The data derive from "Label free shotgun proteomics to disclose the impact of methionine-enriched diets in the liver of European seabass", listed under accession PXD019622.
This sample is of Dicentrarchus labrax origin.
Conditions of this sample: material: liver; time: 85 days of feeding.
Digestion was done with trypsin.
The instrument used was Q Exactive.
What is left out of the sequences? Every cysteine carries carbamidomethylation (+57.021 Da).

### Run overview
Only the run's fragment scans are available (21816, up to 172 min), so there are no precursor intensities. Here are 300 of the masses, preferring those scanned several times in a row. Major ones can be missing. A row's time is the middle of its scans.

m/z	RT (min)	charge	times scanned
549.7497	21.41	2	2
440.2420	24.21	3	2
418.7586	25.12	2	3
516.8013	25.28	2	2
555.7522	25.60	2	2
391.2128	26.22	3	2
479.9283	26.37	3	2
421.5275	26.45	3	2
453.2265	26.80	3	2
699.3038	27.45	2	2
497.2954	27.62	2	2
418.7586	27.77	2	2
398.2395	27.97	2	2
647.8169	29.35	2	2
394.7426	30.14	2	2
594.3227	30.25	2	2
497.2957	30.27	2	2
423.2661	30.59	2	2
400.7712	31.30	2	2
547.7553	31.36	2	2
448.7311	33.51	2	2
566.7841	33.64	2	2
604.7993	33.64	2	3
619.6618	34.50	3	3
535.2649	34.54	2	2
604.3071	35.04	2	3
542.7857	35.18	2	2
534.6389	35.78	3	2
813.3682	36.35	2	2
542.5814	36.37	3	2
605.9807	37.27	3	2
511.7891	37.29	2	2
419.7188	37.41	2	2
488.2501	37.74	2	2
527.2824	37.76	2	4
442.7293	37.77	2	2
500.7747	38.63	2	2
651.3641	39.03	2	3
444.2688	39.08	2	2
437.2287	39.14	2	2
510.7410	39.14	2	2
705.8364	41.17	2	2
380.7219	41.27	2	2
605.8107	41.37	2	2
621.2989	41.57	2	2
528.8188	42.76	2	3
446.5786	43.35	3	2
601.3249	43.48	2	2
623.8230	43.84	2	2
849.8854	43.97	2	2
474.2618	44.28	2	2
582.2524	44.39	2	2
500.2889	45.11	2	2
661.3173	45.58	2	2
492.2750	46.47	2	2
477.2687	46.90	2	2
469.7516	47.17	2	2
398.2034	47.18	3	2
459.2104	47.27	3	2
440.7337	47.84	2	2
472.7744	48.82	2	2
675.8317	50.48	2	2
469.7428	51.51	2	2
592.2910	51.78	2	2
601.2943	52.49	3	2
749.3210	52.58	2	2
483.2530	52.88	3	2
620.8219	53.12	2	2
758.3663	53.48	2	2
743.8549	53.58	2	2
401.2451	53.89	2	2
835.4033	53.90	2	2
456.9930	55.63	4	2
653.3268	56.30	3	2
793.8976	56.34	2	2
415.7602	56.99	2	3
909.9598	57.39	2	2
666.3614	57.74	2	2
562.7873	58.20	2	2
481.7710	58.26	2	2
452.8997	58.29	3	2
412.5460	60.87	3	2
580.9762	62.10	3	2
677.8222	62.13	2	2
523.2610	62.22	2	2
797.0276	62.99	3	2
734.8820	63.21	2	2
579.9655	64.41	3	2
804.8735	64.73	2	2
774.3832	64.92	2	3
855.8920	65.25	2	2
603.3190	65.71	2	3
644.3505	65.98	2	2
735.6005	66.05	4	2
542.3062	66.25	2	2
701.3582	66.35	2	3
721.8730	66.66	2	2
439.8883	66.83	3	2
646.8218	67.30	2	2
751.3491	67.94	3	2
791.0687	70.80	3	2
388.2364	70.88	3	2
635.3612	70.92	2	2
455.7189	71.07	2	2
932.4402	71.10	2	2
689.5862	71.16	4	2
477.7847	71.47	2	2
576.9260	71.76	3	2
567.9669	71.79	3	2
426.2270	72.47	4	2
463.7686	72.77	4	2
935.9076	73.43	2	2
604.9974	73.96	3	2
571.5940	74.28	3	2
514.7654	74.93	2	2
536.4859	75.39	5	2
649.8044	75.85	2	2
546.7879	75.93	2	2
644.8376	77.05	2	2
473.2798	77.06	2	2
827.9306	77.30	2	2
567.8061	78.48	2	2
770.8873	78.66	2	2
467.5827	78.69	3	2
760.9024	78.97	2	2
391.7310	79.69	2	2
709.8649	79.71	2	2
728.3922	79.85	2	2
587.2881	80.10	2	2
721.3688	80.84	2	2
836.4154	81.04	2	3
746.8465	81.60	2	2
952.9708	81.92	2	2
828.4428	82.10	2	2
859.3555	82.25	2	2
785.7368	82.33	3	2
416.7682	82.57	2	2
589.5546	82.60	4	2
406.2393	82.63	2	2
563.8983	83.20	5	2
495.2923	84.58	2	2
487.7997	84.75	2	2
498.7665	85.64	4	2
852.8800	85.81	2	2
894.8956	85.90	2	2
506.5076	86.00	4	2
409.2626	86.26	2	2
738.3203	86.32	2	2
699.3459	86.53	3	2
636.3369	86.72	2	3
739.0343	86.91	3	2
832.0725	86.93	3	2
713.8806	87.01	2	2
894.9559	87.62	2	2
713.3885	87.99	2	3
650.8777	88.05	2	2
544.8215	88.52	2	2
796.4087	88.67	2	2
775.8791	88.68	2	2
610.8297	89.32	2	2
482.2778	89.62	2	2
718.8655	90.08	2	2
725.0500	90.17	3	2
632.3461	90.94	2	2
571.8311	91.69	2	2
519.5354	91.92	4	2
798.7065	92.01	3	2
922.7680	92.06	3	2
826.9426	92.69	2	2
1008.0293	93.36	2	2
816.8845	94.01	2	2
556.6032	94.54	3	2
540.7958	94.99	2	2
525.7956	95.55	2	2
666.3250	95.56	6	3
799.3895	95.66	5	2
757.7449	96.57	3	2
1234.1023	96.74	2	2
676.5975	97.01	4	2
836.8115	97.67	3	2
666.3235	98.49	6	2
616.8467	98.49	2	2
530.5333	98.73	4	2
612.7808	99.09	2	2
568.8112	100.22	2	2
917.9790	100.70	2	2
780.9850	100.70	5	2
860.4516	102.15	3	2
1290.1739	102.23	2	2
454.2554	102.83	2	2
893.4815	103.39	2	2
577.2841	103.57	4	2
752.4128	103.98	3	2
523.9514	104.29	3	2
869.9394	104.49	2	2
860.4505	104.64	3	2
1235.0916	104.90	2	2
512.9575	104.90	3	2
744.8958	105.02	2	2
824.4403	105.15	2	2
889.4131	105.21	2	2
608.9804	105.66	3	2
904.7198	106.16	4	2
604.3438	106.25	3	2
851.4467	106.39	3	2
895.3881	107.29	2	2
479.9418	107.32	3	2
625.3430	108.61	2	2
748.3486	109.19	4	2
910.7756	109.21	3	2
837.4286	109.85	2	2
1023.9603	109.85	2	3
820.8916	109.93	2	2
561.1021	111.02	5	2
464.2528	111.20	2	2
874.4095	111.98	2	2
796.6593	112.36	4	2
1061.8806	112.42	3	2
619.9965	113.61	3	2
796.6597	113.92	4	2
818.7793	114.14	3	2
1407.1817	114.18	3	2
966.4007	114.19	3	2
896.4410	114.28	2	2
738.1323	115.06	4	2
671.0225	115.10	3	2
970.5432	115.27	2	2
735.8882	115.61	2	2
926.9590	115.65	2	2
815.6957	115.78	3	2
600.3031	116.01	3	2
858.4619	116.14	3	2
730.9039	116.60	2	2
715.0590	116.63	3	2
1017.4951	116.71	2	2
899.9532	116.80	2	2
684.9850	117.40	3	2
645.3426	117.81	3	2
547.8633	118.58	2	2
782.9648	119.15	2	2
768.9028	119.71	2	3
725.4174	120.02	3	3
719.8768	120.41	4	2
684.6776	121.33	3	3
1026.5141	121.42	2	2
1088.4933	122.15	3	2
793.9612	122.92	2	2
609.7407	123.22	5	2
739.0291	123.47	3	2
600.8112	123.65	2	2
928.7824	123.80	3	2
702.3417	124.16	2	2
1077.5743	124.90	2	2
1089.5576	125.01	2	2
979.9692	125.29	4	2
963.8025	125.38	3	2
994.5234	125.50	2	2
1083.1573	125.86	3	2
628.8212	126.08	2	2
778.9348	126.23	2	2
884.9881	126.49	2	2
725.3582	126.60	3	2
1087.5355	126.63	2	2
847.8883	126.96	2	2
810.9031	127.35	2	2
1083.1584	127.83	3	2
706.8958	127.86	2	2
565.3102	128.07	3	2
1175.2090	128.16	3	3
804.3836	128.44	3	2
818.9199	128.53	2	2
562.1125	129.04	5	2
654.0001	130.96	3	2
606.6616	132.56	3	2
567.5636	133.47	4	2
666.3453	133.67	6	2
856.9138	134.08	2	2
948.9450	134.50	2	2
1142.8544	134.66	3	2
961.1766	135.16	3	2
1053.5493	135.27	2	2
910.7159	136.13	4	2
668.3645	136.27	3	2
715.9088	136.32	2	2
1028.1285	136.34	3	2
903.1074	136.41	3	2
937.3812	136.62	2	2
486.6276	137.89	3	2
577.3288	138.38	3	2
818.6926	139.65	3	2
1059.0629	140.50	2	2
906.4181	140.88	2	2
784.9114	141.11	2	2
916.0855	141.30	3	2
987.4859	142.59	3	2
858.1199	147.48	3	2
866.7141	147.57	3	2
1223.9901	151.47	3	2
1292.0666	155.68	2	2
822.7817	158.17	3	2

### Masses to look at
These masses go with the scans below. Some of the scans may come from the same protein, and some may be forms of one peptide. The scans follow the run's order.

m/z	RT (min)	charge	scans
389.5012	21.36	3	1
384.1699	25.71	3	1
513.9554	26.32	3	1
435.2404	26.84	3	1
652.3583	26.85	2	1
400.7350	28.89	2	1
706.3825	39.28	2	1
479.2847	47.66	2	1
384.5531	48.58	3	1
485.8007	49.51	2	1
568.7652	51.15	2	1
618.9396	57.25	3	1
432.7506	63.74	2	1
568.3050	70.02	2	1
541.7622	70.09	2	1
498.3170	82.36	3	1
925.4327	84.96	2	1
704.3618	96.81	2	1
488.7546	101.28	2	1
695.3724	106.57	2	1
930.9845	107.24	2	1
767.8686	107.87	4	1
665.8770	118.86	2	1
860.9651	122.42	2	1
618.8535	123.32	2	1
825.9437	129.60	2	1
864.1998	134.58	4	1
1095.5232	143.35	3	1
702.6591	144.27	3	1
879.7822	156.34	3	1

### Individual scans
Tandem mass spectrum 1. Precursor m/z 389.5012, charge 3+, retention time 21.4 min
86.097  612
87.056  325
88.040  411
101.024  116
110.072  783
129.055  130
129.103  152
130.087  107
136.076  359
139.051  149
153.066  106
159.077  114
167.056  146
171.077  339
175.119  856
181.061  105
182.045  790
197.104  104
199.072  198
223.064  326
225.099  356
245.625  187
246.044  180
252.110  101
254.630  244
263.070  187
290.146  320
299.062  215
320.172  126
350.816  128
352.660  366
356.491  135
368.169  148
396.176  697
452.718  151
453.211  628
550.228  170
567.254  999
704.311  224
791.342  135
Call: DM(+15.99)ISHNYDR [99%]
Protein: Vitellogenin domain-containing protein (mttp, A0A8C4GF82)
Fragment assignments: immonium L/I at 86.097; immonium N at 87.056; a1 at 88.040; immonium H at 110.072; immonium Y at 136.076; y1 at 175.119; int(SH-28) at 197.104; b2-64 at 199.072; int(SH) at 225.099; int(HN) at 252.110; b2 at 263.070; y2 at 290.146; y5^2 at 352.660; prec-64^3 at 368.169; y6^2 at 396.176; y7^2 at 452.718; y3 at 453.211; y4-17 at 550.228; y4 at 567.254; y5 at 704.311; y6 at 791.342

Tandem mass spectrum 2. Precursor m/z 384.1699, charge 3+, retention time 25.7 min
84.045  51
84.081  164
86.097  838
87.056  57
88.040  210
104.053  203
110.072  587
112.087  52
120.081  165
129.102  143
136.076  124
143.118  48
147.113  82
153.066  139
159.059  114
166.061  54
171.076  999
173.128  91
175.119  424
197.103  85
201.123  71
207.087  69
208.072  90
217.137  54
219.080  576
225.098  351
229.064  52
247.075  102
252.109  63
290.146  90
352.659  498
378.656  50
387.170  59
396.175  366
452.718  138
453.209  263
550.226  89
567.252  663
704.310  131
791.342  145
Relative to scan 1, this peptide measures about 15.99 Da lighter. The peaks in common include that scan's y2, y3, y4, y5, y5^2, y6, y6^2 and y7^2. Moved by the same mass: scan 1's b2 to 247.075.
Call: DMISHNYDR [99%]
Protein: Vitellogenin domain-containing protein (mttp, A0A8C4GF82)
Fragment assignments: immonium L/I at 86.097; immonium N at 87.056; a1 at 88.040; immonium M at 104.053; immonium H at 110.072; immonium R-17 at 112.087; immonium Y at 136.076; int(IS-28) at 173.128; y1 at 175.119; int(SH-28) at 197.103; int(IS) at 201.123; int(SH-18) at 207.087; a2 at 219.080; int(SH) at 225.098; b2-18 at 229.064; b2 at 247.075; int(HN) at 252.109; y2 at 290.146; y5^2 at 352.659; y6-18^2 at 387.170; y6^2 at 396.175; y7^2 at 452.718; y3 at 453.209; y4-17 at 550.226; y4 at 567.252; y5 at 704.310; y6 at 791.342

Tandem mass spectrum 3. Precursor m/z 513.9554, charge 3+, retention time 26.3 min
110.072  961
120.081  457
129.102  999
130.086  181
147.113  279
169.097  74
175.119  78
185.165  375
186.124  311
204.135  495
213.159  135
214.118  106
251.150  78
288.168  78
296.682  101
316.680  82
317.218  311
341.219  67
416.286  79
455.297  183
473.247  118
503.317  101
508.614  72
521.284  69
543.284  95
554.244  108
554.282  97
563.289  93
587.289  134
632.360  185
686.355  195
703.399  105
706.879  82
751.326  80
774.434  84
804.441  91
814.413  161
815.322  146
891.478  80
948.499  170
Call: KNVLHGSTAESVLGK [99%]
Protein: Vitellogenin domain-containing protein (mttp, A0A8C4GF82)
Fragment assignments: immonium H at 110.072; y1-18 at 129.102; y1-17 at 130.086; y1 at 147.113; int(VL-28) at 185.165; y2-18 at 186.124; y2 at 204.135; int(VL) at 213.159; int(NV) at 214.118; int(LH) at 251.150; b5-17^2 at 288.168; b5^2 at 296.682; y3 at 317.218; y4 at 416.286; b4 at 455.297; y5 at 503.317; y11^2 at 543.284; y6 at 632.360; y7 at 703.399; y8 at 804.441; y9 at 891.478; y10 at 948.499

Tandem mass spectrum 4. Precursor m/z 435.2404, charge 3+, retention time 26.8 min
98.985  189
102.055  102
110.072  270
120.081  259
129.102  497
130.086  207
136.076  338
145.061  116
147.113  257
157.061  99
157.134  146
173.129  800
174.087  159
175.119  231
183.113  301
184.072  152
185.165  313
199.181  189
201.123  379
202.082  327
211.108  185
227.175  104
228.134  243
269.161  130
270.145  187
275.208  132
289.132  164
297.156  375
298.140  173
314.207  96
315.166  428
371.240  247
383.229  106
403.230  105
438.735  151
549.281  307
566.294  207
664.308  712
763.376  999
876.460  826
Call: INSIIVDNCKK [99%]
Protein: Adenylyl cyclase-associated protein (cap1, A0A8C4HAI2)
Fragment assignments: y1-18 at 129.102; y1-17 at 130.086; y1 at 147.113; int(SI-28) at 173.129; int(NS-28) at 174.087; int(SI-18) at 183.113; int(NS-18) at 184.072; int(II-28) at 199.181; int(SI) at 201.123; int(NS) at 202.082; b2-17 at 211.108; int(II) at 227.175; b2 at 228.134; y2 at 275.208; int(CK) at 289.132; b3-18 at 297.156; b3-17 at 298.140; int(SII) at 314.207; b3 at 315.166; y7^2 at 438.735; y4 at 549.281; y5 at 664.308; y6 at 763.376; y7 at 876.460

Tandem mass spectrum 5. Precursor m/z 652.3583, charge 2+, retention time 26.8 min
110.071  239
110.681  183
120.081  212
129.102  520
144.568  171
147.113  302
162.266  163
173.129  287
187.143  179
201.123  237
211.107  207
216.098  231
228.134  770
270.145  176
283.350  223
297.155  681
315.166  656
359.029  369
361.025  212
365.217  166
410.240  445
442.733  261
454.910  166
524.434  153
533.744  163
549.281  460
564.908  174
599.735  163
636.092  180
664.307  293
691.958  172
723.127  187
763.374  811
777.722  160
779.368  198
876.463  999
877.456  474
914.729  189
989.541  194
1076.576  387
Same neutral mass as scan 4, in a different charge state and at about the same time. The peaks in common include scan 4's b2, b3, y1, y4, y5, y6 and y7.
Call: INSIIVDNCKK [99%]
Protein: Adenylyl cyclase-associated protein (cap1, A0A8C4HAI2)
Fragment assignments: y1-18 at 129.102; y1 at 147.113; int(SI-28) at 173.129; int(SI) at 201.123; b2-17 at 211.107; b2 at 228.134; b3-18 at 297.155; b3 at 315.166; b4-18 at 410.240; y4 at 549.281; y5 at 664.307; y6 at 763.374; y7 at 876.463; y8 at 989.541; y9 at 1076.576

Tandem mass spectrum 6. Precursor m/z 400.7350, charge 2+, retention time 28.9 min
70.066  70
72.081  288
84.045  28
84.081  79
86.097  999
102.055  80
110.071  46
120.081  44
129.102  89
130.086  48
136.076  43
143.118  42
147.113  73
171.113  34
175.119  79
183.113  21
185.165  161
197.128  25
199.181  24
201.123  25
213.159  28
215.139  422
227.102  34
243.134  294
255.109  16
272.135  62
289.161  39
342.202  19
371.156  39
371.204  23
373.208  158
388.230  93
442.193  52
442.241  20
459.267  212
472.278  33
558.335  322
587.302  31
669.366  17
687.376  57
Call: LEVAVNR [99%]
Protein: Adenylyl cyclase-associated protein (cap1, A0A8C4HAI2)
Fragment assignments: immonium V at 72.081; immonium E-18 at 84.045; immonium L/I at 86.097; immonium E at 102.055; int(VA-28) at 143.118; int(VA) at 171.113; y1 at 175.119; a2 at 215.139; b2 at 243.134; y2-17 at 272.135; y2 at 289.161; b3 at 342.202; y3-17 at 371.204; y3 at 388.230; y4-17 at 442.241; y4 at 459.267; y5 at 558.335; y6-18 at 669.366; y6 at 687.376

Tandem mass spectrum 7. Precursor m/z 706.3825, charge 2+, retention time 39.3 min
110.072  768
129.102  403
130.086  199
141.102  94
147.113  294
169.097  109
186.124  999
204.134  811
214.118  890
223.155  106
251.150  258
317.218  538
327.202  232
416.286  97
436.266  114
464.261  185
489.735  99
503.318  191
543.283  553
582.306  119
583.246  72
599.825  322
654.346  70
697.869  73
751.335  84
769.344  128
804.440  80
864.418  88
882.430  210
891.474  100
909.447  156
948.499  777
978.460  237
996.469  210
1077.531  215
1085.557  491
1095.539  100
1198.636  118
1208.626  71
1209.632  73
Compared with scan 3, this peptide measures about 128.09 Da lighter. Recurring here: scan 3's y2, y3, y4, y5, y8, y9, y10 and y11^2. Moved by the same mass: scan 3's b4 to 327.202 (b3 here).
Call: NVLHGSTAESVLGK [99%]
Protein: Vitellogenin domain-containing protein (mttp, A0A8C4GF82)
Fragment assignments: immonium H at 110.072; y1-18 at 129.102; y1-17 at 130.086; y1 at 147.113; a2 at 186.124; y2 at 204.134; b2 at 214.118; int(LH-28) at 223.155; int(LH) at 251.150; y3 at 317.218; b3 at 327.202; y4 at 416.286; a4 at 436.266; b4 at 464.261; b10-18^2 at 489.735; y5 at 503.318; y11^2 at 543.283; y12^2 at 599.825; prec-17^2 at 697.869; y8 at 804.440; y9 at 891.474; b9 at 909.447; y10 at 948.499; b10-18 at 978.460; b10 at 996.469; b11-18 at 1077.531; y11 at 1085.557; b11 at 1095.539; y12 at 1198.636; b12 at 1208.626; b12 iso1 at 1209.632

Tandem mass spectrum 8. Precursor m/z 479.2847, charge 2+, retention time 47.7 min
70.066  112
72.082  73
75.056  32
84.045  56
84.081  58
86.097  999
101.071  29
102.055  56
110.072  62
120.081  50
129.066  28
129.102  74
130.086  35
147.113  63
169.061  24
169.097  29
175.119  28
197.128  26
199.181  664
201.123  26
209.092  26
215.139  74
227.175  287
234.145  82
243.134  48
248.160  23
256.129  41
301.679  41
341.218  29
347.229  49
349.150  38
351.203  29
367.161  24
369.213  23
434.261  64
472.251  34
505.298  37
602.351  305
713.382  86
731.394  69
Call: LLEPASLSK [99%]
Protein: Vitellogenin domain-containing protein (mttp, A0A8C4GF82)
Fragment assignments: immonium P at 70.066; immonium E-18 at 84.045; immonium K-17 at 84.081; immonium L/I at 86.097; immonium E at 102.055; y1-18 at 129.102; y1-17 at 130.086; y1 at 147.113; int(PA) at 169.097; a2 at 199.181; int(SL) at 201.123; int(LE-28) at 215.139; b2 at 227.175; y2 at 234.145; int(LE) at 243.134; int(PAS) at 256.129; y6^2 at 301.679; y3 at 347.229; int(PASL) at 369.213; y4 at 434.261; y5 at 505.298; y6 at 602.351; y7-18 at 713.382; y7 at 731.394

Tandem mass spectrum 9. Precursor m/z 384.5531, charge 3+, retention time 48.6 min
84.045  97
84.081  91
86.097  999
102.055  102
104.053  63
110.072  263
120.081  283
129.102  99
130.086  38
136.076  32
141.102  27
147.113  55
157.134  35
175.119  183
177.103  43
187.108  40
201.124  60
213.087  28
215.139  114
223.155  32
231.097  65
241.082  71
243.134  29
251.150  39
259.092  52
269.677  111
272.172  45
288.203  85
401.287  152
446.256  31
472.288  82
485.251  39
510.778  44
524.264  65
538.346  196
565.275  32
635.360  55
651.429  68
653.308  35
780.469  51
Call: IEEEIHIIR [99%]
Protein: Plectin (A0A8C4ESC3)
Fragment assignments: immonium E-18 at 84.045; immonium L/I at 86.097; immonium E at 102.055; immonium H at 110.072; y1 at 175.119; a2 at 215.139; int(IH-28) at 223.155; int(EE-28) at 231.097; int(EE-18) at 241.082; b2 at 243.134; int(IH) at 251.150; int(EE) at 259.092; y4^2 at 269.677; y2 at 288.203; y3 at 401.287; y7-18^2 at 446.256; y8-18^2 at 510.778; y4 at 538.346; y5 at 651.429; y6 at 780.469

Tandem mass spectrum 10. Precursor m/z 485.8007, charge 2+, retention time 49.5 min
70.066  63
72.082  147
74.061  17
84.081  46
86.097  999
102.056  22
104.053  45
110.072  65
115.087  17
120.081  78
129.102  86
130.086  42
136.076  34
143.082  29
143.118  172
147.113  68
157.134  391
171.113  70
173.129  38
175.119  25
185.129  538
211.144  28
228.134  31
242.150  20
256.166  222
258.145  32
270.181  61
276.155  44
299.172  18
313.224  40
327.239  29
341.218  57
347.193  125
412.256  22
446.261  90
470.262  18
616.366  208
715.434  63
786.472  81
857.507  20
Call: LAAVGIVAEK [99%]
Protein: Vitellogenin domain-containing protein (mttp, A0A8C4GF82)
Fragment assignments: immonium V at 72.082; immonium K-17 at 84.081; immonium L/I at 86.097; immonium E at 102.056; int(AA-28) at 115.087; y1-18 at 129.102; y1-17 at 130.086; int(AA) at 143.082; int(AV-28) at 143.118; y1 at 147.113; a2 at 157.134; int(AV) at 171.113; b2 at 185.129; int(AVG) at 228.134; int(AAV) at 242.150; b3 at 256.166; y2-18 at 258.145; int(VGI) at 270.181; y2 at 276.155; int(AAVG) at 299.172; int(AVGI) at 341.218; y3 at 347.193; b5 at 412.256; y4 at 446.261; y6 at 616.366; y7 at 715.434; y8 at 786.472; y9 at 857.507

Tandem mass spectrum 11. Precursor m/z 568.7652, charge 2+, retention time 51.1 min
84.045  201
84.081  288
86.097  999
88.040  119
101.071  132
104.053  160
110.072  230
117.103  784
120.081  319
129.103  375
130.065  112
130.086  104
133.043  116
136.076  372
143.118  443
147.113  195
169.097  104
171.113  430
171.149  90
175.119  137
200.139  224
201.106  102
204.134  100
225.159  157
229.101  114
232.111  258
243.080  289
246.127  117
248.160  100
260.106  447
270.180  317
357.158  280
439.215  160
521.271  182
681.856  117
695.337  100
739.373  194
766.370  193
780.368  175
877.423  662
Call: VCPMQWSTK [99%]
Protein: aldose reductase (LOC127359131, A0A8P4G4T6)
Fragment assignments: immonium Q-17 at 84.045; immonium K-17 at 84.081; immonium Q at 101.071; immonium M at 104.053; y1-18 at 129.103; y1-17 at 130.086; immonium C(cam) at 133.043; y1 at 147.113; a2 at 232.111; y2 at 248.160; b2 at 260.106; b3 at 357.158; y7^2 at 439.215; y4 at 521.271; y6 at 780.368; y7 at 877.423

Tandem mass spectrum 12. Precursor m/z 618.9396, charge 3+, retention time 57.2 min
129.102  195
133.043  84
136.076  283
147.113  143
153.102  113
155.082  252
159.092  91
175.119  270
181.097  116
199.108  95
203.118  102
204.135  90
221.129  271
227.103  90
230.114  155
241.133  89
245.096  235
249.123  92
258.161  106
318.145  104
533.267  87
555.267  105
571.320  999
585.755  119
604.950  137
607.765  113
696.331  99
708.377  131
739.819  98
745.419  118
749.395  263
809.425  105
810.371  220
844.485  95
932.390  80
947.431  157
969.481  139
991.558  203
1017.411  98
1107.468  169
Call: GATFEELCHNYTQER [99%]
Protein: Myosin XVIIIAb (myo18ab, A0A8C4GJL4)
Fragment assignments: immonium C(cam) at 133.043; immonium Y at 136.076; y1 at 175.119; b3 at 230.114; y4 at 533.267; y5 at 696.331; y11^2 at 739.819; y6 at 810.371; y7 at 947.431; y8 at 1107.468

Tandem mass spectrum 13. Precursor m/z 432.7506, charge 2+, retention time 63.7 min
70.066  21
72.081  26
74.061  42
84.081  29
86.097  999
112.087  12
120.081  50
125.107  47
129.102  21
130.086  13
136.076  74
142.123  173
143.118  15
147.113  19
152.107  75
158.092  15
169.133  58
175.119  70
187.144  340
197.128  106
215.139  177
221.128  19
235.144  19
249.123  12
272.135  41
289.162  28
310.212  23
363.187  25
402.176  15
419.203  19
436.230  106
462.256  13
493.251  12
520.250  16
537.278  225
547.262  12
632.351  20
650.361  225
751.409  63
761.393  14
Call: LTLTFNR [99%]
Protein: ATP synthase subunit gamma (atp5f1c, A0A8C4IM61)
Fragment assignments: immonium T at 74.061; immonium L/I at 86.097; immonium R-17 at 112.087; immonium F at 120.081; y1-17 at 158.092; y1 at 175.119; a2 at 187.144; b2-18 at 197.128; b2 at 215.139; int(TF-28) at 221.128; int(TF) at 249.123; y2-17 at 272.135; y2 at 289.162; b3-18 at 310.212; y3-17 at 419.203; y3 at 436.230; y4-17 at 520.250; y4 at 537.278; y5-18 at 632.351; y5 at 650.361; y6 at 751.409

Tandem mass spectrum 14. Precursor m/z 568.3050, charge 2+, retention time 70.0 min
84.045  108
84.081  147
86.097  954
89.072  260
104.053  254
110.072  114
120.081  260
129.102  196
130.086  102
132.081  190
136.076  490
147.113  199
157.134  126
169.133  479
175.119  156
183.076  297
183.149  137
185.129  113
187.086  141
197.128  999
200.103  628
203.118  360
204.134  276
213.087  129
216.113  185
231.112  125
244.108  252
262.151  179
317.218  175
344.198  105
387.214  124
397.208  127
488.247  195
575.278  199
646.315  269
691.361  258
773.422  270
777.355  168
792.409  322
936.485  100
Call: not identified

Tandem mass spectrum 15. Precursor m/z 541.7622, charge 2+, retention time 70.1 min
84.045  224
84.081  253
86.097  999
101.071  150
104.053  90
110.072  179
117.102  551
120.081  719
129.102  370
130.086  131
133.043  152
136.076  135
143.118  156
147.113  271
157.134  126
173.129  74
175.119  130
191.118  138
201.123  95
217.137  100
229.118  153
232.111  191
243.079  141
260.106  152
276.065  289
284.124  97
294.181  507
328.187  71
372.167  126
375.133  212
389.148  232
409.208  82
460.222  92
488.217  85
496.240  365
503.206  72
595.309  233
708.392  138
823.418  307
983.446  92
Call: VCDLVSDFK [99%]
Protein: Adenylosuccinate synthetase (adssl, A0A8C4I7Z0)
Fragment assignments: immonium K-17 at 84.081; immonium L/I at 86.097; immonium F at 120.081; y1-18 at 129.102; y1-17 at 130.086; immonium C(cam) at 133.043; y1 at 147.113; int(DL-28) at 201.123; int(DL) at 229.118; a2 at 232.111; b2 at 260.106; int(CD) at 276.065; y2 at 294.181; int(DLV) at 328.187; b3 at 375.133; int(CDL) at 389.148; y3 at 409.208; a4 at 460.222; b4 at 488.217; y4 at 496.240; y5 at 595.309; y6 at 708.392; y7 at 823.418; y8 at 983.446

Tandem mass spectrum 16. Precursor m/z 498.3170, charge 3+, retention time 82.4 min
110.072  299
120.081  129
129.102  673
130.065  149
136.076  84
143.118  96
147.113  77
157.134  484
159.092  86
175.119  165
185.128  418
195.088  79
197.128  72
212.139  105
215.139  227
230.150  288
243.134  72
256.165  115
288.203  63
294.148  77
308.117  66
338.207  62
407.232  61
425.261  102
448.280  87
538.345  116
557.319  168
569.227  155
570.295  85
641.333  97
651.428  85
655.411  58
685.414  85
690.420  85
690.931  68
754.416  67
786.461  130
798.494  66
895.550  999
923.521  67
Call: LAALTKPFLLHLR [99%]
Protein: Vitellogenin domain-containing protein (mttp, A0A8C4GF82)
Fragment assignments: immonium H at 110.072; immonium F at 120.081; a2 at 157.134; y1 at 175.119; b2 at 185.128; int(LT-18) at 197.128; int(TK-18) at 212.139; int(LT) at 215.139; int(TK) at 230.150; b3 at 256.165; y2 at 288.203; y3 at 425.261; y7^2 at 448.280; y4 at 538.345; y5 at 651.428; y6 at 798.494; y7 at 895.550
Likely co-fragmented peptide: HGMWGAGLEMHTKPWVR [z=4] - b2 at 195.088; y4 at 557.319; b5 at 569.227; y5 at 685.414; y6 at 786.461; y7 at 923.521

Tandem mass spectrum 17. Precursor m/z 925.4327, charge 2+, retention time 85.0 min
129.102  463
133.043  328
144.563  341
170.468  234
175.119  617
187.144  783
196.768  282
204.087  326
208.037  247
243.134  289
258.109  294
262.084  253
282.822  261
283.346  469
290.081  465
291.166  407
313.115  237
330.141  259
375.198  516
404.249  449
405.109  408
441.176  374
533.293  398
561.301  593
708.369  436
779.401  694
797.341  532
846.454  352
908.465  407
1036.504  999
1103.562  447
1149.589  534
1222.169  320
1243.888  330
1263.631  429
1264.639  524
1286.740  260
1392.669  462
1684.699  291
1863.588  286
Call: QSNQENLEQAFSVAER [90%]
Protein: Plectin (A0A8C4ESC3)
Fragment assignments: y1 at 175.119; int(LE) at 243.134; int(QE) at 258.109; b3-17 at 313.115; b3 at 330.141; y3 at 375.198; b4-17 at 441.176; y5 at 561.301; y6 at 708.369; y7 at 779.401; b7-17 at 797.341; y9 at 1036.504; y10 at 1149.589; y11 at 1263.631; y11 iso1 at 1264.639; y12 at 1392.669

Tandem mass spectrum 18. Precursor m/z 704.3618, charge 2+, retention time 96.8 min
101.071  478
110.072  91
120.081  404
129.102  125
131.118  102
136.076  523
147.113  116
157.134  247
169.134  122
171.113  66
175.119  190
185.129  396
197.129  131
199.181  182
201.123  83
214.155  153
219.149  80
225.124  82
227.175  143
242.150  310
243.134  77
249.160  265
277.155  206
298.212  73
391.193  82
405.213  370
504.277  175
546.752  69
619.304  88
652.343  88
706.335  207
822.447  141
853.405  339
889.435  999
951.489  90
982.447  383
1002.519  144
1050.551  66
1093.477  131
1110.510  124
Call: LALQEFSDLSER [99%]
Protein: non-specific serine/threonine protein kinase (cdc42bpb, A0A8P4KQT3)
Fragment assignments: immonium Q at 101.071; immonium F at 120.081; a2 at 157.134; y1 at 175.119; b2 at 185.129; b3 at 298.212; y3 at 391.193; y4 at 504.277; y9-18^2 at 546.752; y5 at 619.304; y6 at 706.335; y7 at 853.405; y8 at 982.447; y9-17 at 1093.477; y9 at 1110.510

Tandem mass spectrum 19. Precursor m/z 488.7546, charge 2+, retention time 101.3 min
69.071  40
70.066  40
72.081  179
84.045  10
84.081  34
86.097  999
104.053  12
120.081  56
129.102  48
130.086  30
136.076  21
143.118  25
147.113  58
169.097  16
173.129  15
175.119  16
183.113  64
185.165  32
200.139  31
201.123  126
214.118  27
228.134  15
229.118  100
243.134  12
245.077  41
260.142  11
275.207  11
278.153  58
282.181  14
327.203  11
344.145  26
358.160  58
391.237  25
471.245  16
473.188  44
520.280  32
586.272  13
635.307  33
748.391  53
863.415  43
Call: IDLDELMK [99%]
Protein: ARB2 cotranscriptional regulator A (arb2a, A0A8C4E0L1)
Fragment assignments: immonium E-18 at 84.045; immonium K-17 at 84.081; immonium L/I at 86.097; immonium M at 104.053; y1-18 at 129.102; y1-17 at 130.086; y1 at 147.113; a2 at 201.123; b2 at 229.118; int(EL) at 243.134; int(DE) at 245.077; y2-18 at 260.142; y2 at 278.153; int(DLD) at 344.145; int(LDE) at 358.160; y3 at 391.237; int(LDEL) at 471.245; int(DLDE) at 473.188; y4 at 520.280; b5 at 586.272; y5 at 635.307; y6 at 748.391; y7 at 863.415

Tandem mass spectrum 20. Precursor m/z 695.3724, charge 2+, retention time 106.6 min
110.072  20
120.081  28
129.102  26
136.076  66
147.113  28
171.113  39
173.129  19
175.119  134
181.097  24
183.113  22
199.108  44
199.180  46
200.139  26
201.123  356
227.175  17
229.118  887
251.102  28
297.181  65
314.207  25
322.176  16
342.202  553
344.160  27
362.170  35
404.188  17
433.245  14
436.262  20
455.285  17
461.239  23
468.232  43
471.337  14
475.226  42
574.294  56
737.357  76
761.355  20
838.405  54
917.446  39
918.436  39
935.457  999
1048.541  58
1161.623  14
Call: DLLIPTYVANDR [99%]
Protein: EXPERA domain-containing protein (A0A8P4KEX0)
Fragment assignments: immonium Y at 136.076; int(VA) at 171.113; y1 at 175.119; int(PT-18) at 181.097; int(PT) at 199.108; int(LL-28) at 199.180; a2 at 201.123; int(LL) at 227.175; b2 at 229.118; a3 at 314.207; b3 at 342.202; int(PTY-18) at 344.160; int(PTY) at 362.170; y3 at 404.188; b4 at 455.285; int(PTYV) at 461.239; y8^2 at 468.232; y4 at 475.226; y5 at 574.294; y6 at 737.357; y7 at 838.405; y8-18 at 917.446; y8-17 at 918.436; y8 at 935.457; y9 at 1048.541; y10 at 1161.623

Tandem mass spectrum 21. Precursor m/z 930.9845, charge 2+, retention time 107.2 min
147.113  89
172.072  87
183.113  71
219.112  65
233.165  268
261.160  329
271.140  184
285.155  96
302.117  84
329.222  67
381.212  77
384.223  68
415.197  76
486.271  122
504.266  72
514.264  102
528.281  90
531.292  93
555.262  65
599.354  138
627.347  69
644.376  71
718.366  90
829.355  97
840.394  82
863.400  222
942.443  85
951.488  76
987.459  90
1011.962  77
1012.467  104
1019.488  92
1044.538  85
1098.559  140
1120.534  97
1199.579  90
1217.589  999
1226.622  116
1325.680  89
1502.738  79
Call: LFVGNLPTGVTEEDLEK [99%]
Protein: RRM domain-containing protein (A0A8C4DL25)
Fragment assignments: y1 at 147.113; int(GN) at 172.072; a2 at 233.165; b2 at 261.160; int(VGN) at 271.140; int(GNL) at 285.155; int(VGNL) at 384.223; y4 at 504.266; b5-17 at 514.264; b5 at 531.292; b6-17 at 627.347; b6 at 644.376; y7 at 863.400; y9 at 1019.488; y10 at 1120.534; y11-18 at 1199.579; y11 at 1217.589

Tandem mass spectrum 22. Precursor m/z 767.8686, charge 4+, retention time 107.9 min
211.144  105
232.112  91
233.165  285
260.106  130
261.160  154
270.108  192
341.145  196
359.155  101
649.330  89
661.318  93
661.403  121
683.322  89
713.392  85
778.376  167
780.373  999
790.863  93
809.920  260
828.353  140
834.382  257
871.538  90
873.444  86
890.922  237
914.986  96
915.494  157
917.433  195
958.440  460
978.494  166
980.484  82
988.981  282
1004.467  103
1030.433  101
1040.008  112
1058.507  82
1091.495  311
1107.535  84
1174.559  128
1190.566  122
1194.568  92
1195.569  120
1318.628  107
Call: IFDGIDACVTPVLSFDQVSSHPHNQER [99%]
Protein: Alpha-methylacyl-CoA racemase (amacr, A0A8P4K8J6)
Fragment assignments: int(CV-28) at 232.112; a2 at 233.165; int(CV) at 260.106; b2 at 261.160; b6 at 661.318; y5 at 683.322; y6 at 780.373; y13^2 at 790.863; y14^2 at 834.382; y15^2 at 890.922; y7 at 917.433; y17^2 at 988.981; y8 at 1004.467; y9 at 1091.495; y10 at 1190.566; y21-18^2 at 1195.569; y11 at 1318.628
Likely co-fragmented peptide: FSQTLEQVCVETVENGVMTK [z=3] - y6 at 649.330; y7 at 778.376; y9 at 978.494; y10 at 1107.535

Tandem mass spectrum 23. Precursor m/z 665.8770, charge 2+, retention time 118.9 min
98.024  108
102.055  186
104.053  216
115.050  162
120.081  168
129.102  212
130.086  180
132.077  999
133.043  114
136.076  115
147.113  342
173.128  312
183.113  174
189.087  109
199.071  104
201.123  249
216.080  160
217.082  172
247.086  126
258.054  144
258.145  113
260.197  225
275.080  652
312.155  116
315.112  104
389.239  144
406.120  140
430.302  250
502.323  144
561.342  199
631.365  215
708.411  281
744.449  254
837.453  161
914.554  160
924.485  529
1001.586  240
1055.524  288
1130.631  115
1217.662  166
Call: ISESGLIEILEK [99%]
Protein: Programmed cell death protein 5 (A0A8P4G5A4)
Fragment assignments: immonium E at 102.055; y1-18 at 129.102; y1-17 at 130.086; y1 at 147.113; a2 at 173.128; b2-18 at 183.113; b2 at 201.123; y2-18 at 258.145; b3-18 at 312.155; y3 at 389.239; y4 at 502.323; y5 at 631.365; y6 at 744.449; y8 at 914.554; y9 at 1001.586; y10 at 1130.631; y11 at 1217.662
Likely co-fragmented peptide: NCMSEFMGLIK [z=2] - y2 at 260.197; b2 at 275.080; b3 at 406.120; y4 at 430.302; y5 at 561.342; y6 at 708.411; y7 at 837.453; y8 at 924.485; y9 at 1055.524

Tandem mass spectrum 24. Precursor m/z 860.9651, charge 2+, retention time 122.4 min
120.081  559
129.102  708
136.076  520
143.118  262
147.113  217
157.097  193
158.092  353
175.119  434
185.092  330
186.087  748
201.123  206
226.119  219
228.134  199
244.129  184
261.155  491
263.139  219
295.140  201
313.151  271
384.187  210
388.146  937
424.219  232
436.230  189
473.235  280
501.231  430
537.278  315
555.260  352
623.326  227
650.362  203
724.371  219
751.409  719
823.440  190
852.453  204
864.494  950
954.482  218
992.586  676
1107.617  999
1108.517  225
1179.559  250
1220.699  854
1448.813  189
Relative to scan 13, this peptide measures about 856.43 Da heavier. The peaks in common include that scan's y1, y3, y4, y5 and y6.
Call: NASDIIDKLTLTFNR [99%]
Protein: ATP synthase subunit gamma (atp5f1c, A0A8C4IM61)
Fragment assignments: immonium F at 120.081; a2 at 158.092; y1 at 175.119; b2 at 186.087; int(DK) at 244.129; b4 at 388.146; y3 at 436.230; a5 at 473.235; b5 at 501.231; y4 at 537.278; y5 at 650.362; y6 at 751.409; prec-17^2 at 852.453; y7 at 864.494; y8 at 992.586; y9 at 1107.617; y10 at 1220.699; y12 at 1448.813

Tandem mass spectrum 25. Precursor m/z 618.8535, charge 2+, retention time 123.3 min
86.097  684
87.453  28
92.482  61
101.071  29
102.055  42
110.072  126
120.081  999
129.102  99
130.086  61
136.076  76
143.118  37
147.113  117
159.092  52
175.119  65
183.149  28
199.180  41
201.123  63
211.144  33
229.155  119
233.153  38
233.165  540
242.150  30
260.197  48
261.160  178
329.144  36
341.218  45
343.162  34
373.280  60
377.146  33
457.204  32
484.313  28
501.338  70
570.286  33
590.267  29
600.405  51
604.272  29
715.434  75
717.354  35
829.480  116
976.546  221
Call: FLFNDVQLLK [99%]
Protein: Plectin (A0A8C4ESC3)
Fragment assignments: immonium L/I at 86.097; immonium Q at 101.071; immonium F at 120.081; y1-18 at 129.102; y1-17 at 130.086; y1 at 147.113; a2 at 233.165; int(QL) at 242.150; y2 at 260.197; b2 at 261.160; int(NDV) at 329.144; int(VQL) at 341.218; int(DVQ) at 343.162; y3 at 373.280; int(FND) at 377.146; int(NDVQ) at 457.204; y4-17 at 484.313; y4 at 501.338; y5 at 600.405; y6 at 715.434; y7 at 829.480; y8 at 976.546

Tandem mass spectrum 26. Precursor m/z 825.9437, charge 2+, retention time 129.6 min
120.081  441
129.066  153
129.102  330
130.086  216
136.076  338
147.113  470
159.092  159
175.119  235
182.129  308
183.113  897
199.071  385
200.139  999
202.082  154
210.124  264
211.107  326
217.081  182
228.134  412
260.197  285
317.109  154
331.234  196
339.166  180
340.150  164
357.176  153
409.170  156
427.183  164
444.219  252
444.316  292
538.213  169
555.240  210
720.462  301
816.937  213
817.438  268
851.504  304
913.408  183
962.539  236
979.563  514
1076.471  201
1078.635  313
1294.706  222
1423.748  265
Call: QVESEVQMYLLALK [99%]
Protein: Vitellogenin domain-containing protein (mttp, A0A8C4GF82)
Fragment assignments: y1-18 at 129.102; y1-17 at 130.086; immonium Y at 136.076; y1 at 147.113; int(ES-18) at 199.071; a2 at 200.139; b2-18 at 210.124; b2-17 at 211.107; int(ES) at 217.081; b2 at 228.134; y2 at 260.197; y3 at 331.234; b3-18 at 339.166; b3-17 at 340.150; b3 at 357.176; b4-17 at 427.183; y4 at 444.316; b5-18 at 555.240; y6 at 720.462; prec-18^2 at 816.937; prec-18^2 iso1 at 817.438; y7 at 851.504; b8-18 at 913.408; y8-17 at 962.539; y8 at 979.563; b9-18 at 1076.471; y9 at 1078.635; y11 at 1294.706; y12 at 1423.748

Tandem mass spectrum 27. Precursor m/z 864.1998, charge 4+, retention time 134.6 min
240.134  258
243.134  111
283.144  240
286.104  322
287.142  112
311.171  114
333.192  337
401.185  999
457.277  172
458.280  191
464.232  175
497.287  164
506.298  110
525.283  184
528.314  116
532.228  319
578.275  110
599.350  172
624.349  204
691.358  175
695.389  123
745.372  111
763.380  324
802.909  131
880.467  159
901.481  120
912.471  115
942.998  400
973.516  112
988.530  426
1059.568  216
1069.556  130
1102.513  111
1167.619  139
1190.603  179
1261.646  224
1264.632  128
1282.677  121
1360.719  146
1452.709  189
Call: TSPLFNHLSAVSESVPALGWVAMAPKPCPYVK [90%]
Protein: Adenylyl cyclase-associated protein (cap1, A0A8C4HAI2)
Fragment assignments: y4 at 506.298; int(PALGW) at 525.283; int(PALGWV) at 624.349; y6 at 763.380; y17^2 at 942.998; y8 at 988.530; y9 at 1059.568; b11 at 1167.619; y10 at 1190.603; y11 at 1261.646; y12 at 1360.719; b14-18 at 1452.709

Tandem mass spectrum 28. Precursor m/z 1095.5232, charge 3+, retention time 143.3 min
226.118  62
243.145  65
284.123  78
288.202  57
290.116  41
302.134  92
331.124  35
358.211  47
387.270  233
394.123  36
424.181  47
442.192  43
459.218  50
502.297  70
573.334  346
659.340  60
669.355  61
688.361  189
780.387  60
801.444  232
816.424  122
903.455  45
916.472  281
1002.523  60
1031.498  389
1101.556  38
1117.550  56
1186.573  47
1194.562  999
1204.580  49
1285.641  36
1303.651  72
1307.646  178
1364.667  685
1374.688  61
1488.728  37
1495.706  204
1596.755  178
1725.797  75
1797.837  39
Call: TDNKPLFSVDSVANAETMGIYDDIDADVLR [99%]
Protein: ATP synthase subunit gamma (atp5f1c, A0A8C4IM61)
Fragment assignments: int(NK) at 243.145; int(SVD-18) at 284.123; y2 at 288.202; int(TMG) at 290.116; int(SVD) at 302.134; b3 at 331.124; int(PLF) at 358.211; y3 at 387.270; int(YDD) at 394.123; b4-17 at 442.192; b4 at 459.218; y4 at 502.297; y5 at 573.334; int(PLFSVD) at 659.340; b6 at 669.355; y6 at 688.361; b15^2 at 780.387; y7 at 801.444; b7 at 816.424; b8 at 903.455; y8 at 916.472; b9 at 1002.523; y9 at 1031.498; b10 at 1117.550; b11-18 at 1186.573; y10 at 1194.562; b11 at 1204.580; b12-18 at 1285.641; b12 at 1303.651; y11 at 1307.646; y12 at 1364.667; b13 at 1374.688; b14 at 1488.728; y13 at 1495.706; y14 at 1596.755; y15 at 1725.797

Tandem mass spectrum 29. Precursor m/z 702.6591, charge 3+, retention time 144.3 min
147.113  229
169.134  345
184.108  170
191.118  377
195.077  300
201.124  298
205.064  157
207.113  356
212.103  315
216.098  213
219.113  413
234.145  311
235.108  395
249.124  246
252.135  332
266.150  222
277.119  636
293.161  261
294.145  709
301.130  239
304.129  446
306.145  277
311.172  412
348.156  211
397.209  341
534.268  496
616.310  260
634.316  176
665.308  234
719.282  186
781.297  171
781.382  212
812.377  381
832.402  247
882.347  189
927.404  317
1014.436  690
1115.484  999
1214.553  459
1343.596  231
Call: NPVSFAFEVTSDFMHYSK [99%]
Protein: Cathepsin H (A0A8C4FBG8)
Fragment assignments: y1 at 147.113; a2 at 184.108; int(FA-28) at 191.118; b2-17 at 195.077; int(VT) at 201.124; int(SF-28) at 207.113; b2 at 212.103; int(FA) at 219.113; y2 at 234.145; int(SF) at 235.108; int(FE-28) at 249.124; int(FE) at 277.119; b3-18 at 293.161; b3-17 at 294.145; int(HY) at 301.130; int(SFA) at 306.145; b3 at 311.172; int(AFE) at 348.156; y3 at 397.209; y4 at 534.268; b6 at 616.310; y5 at 665.308; y6 at 812.377; y7 at 927.404; y8 at 1014.436; y9 at 1115.484; y10 at 1214.553; y11 at 1343.596

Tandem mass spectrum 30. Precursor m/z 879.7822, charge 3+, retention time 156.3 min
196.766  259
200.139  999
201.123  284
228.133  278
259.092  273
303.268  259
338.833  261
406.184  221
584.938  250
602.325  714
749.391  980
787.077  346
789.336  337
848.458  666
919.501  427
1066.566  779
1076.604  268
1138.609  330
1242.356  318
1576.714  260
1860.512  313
Call: NLPDFVSNELLEEAFAVFGQIER [90%]
Protein: RRM domain-containing protein (A0A8C4DL25)
Fragment assignments: a2 at 200.139; b2 at 228.133; int(EE) at 259.092; y5 at 602.325; y6 at 749.391; y7 at 848.458; y8 at 919.501; y9 at 1066.566

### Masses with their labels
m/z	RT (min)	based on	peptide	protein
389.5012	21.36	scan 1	DM(+15.99)ISHNYDR	mttp
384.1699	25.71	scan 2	DMISHNYDR	mttp
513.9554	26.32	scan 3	KNVLHGSTAESVLGK	mttp
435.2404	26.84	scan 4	INSIIVDNCKK	cap1
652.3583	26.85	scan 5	INSIIVDNCKK	cap1
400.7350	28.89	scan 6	LEVAVNR	cap1
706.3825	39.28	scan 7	NVLHGSTAESVLGK	mttp
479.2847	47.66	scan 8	LLEPASLSK	mttp
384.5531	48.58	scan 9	IEEEIHIIR	Plectin (A0A8C4ESC3)
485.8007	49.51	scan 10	LAAVGIVAEK	mttp
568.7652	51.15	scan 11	VCPMQWSTK	aldose reductase (A0A8P4G4T6)
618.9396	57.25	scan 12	GATFEELCHNYTQER	myo18ab
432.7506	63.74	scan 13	LTLTFNR	atp5f1c
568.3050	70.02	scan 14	no label	-
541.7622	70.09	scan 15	VCDLVSDFK	adssl
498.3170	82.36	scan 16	LAALTKPFLLHLR	mttp
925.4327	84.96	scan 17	QSNQENLEQAFSVAER	Plectin (A0A8C4ESC3)
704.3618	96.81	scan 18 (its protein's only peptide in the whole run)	LALQEFSDLSER	cdc42bpb (rests on one peptide)
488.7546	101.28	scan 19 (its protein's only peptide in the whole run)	IDLDELMK	arb2a (rests on one peptide)
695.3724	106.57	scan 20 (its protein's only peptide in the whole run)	DLLIPTYVANDR	EXPERA domain-containing protein (A0A8P4KEX0) (rests on one peptide)
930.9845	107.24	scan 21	LFVGNLPTGVTEEDLEK	RRM domain-containing protein (A0A8C4DL25)
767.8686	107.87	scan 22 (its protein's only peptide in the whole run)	IFDGIDACVTPVLSFDQVSSHPHNQER	amacr (rests on one peptide)
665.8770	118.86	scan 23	ISESGLIEILEK	Programmed cell death protein 5 (A0A8P4G5A4)
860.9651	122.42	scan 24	NASDIIDKLTLTFNR	atp5f1c
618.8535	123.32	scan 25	FLFNDVQLLK	Plectin (A0A8C4ESC3)
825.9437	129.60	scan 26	QVESEVQMYLLALK	mttp
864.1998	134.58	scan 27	TSPLFNHLSAVSESVPALGWVAMAPKPCPYVK	cap1
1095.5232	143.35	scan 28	TDNKPLFSVDSVANAETMGIYDDIDADVLR	atp5f1c
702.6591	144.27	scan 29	NPVSFAFEVTSDFMHYSK	Cathepsin H (A0A8C4FBG8)
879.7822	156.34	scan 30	NLPDFVSNELLEEAFAVFGQIER	RRM domain-containing protein (A0A8C4DL25)

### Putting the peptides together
- Scans 1, 2, 3, 7, 8, 10, 16 and 26: 7 peptides of Vitellogenin domain-containing protein (mttp, A0A8C4GF82). These scans cover residues 101-115, 118-130, 286-295, 316-324, 467-480 and 601-609 of its 888 residues.
- Scans 4, 5, 6 and 27: 3 peptides of Adenylyl cyclase-associated protein (cap1, A0A8C4HAI2). These scans cover residues 11-17, 122-153 and 364-374 of its 472 residues.
- Scans 9, 17 and 25: 3 peptides of Plectin (A0A8C4ESC3). These scans cover residues 399-414, 637-646 and 1642-1650 of its 4704 residues.
- Scans 13, 24 and 28: 3 peptides of ATP synthase subunit gamma (atp5f1c, A0A8C4IM61). These scans cover residues 194-223 and 259-273 of its 294 residues.
- Scans 21 and 30: 2 peptides of RRM domain-containing protein (A0A8C4DL25). These scans cover residues 63-79 and 141-163 of its 415 residues.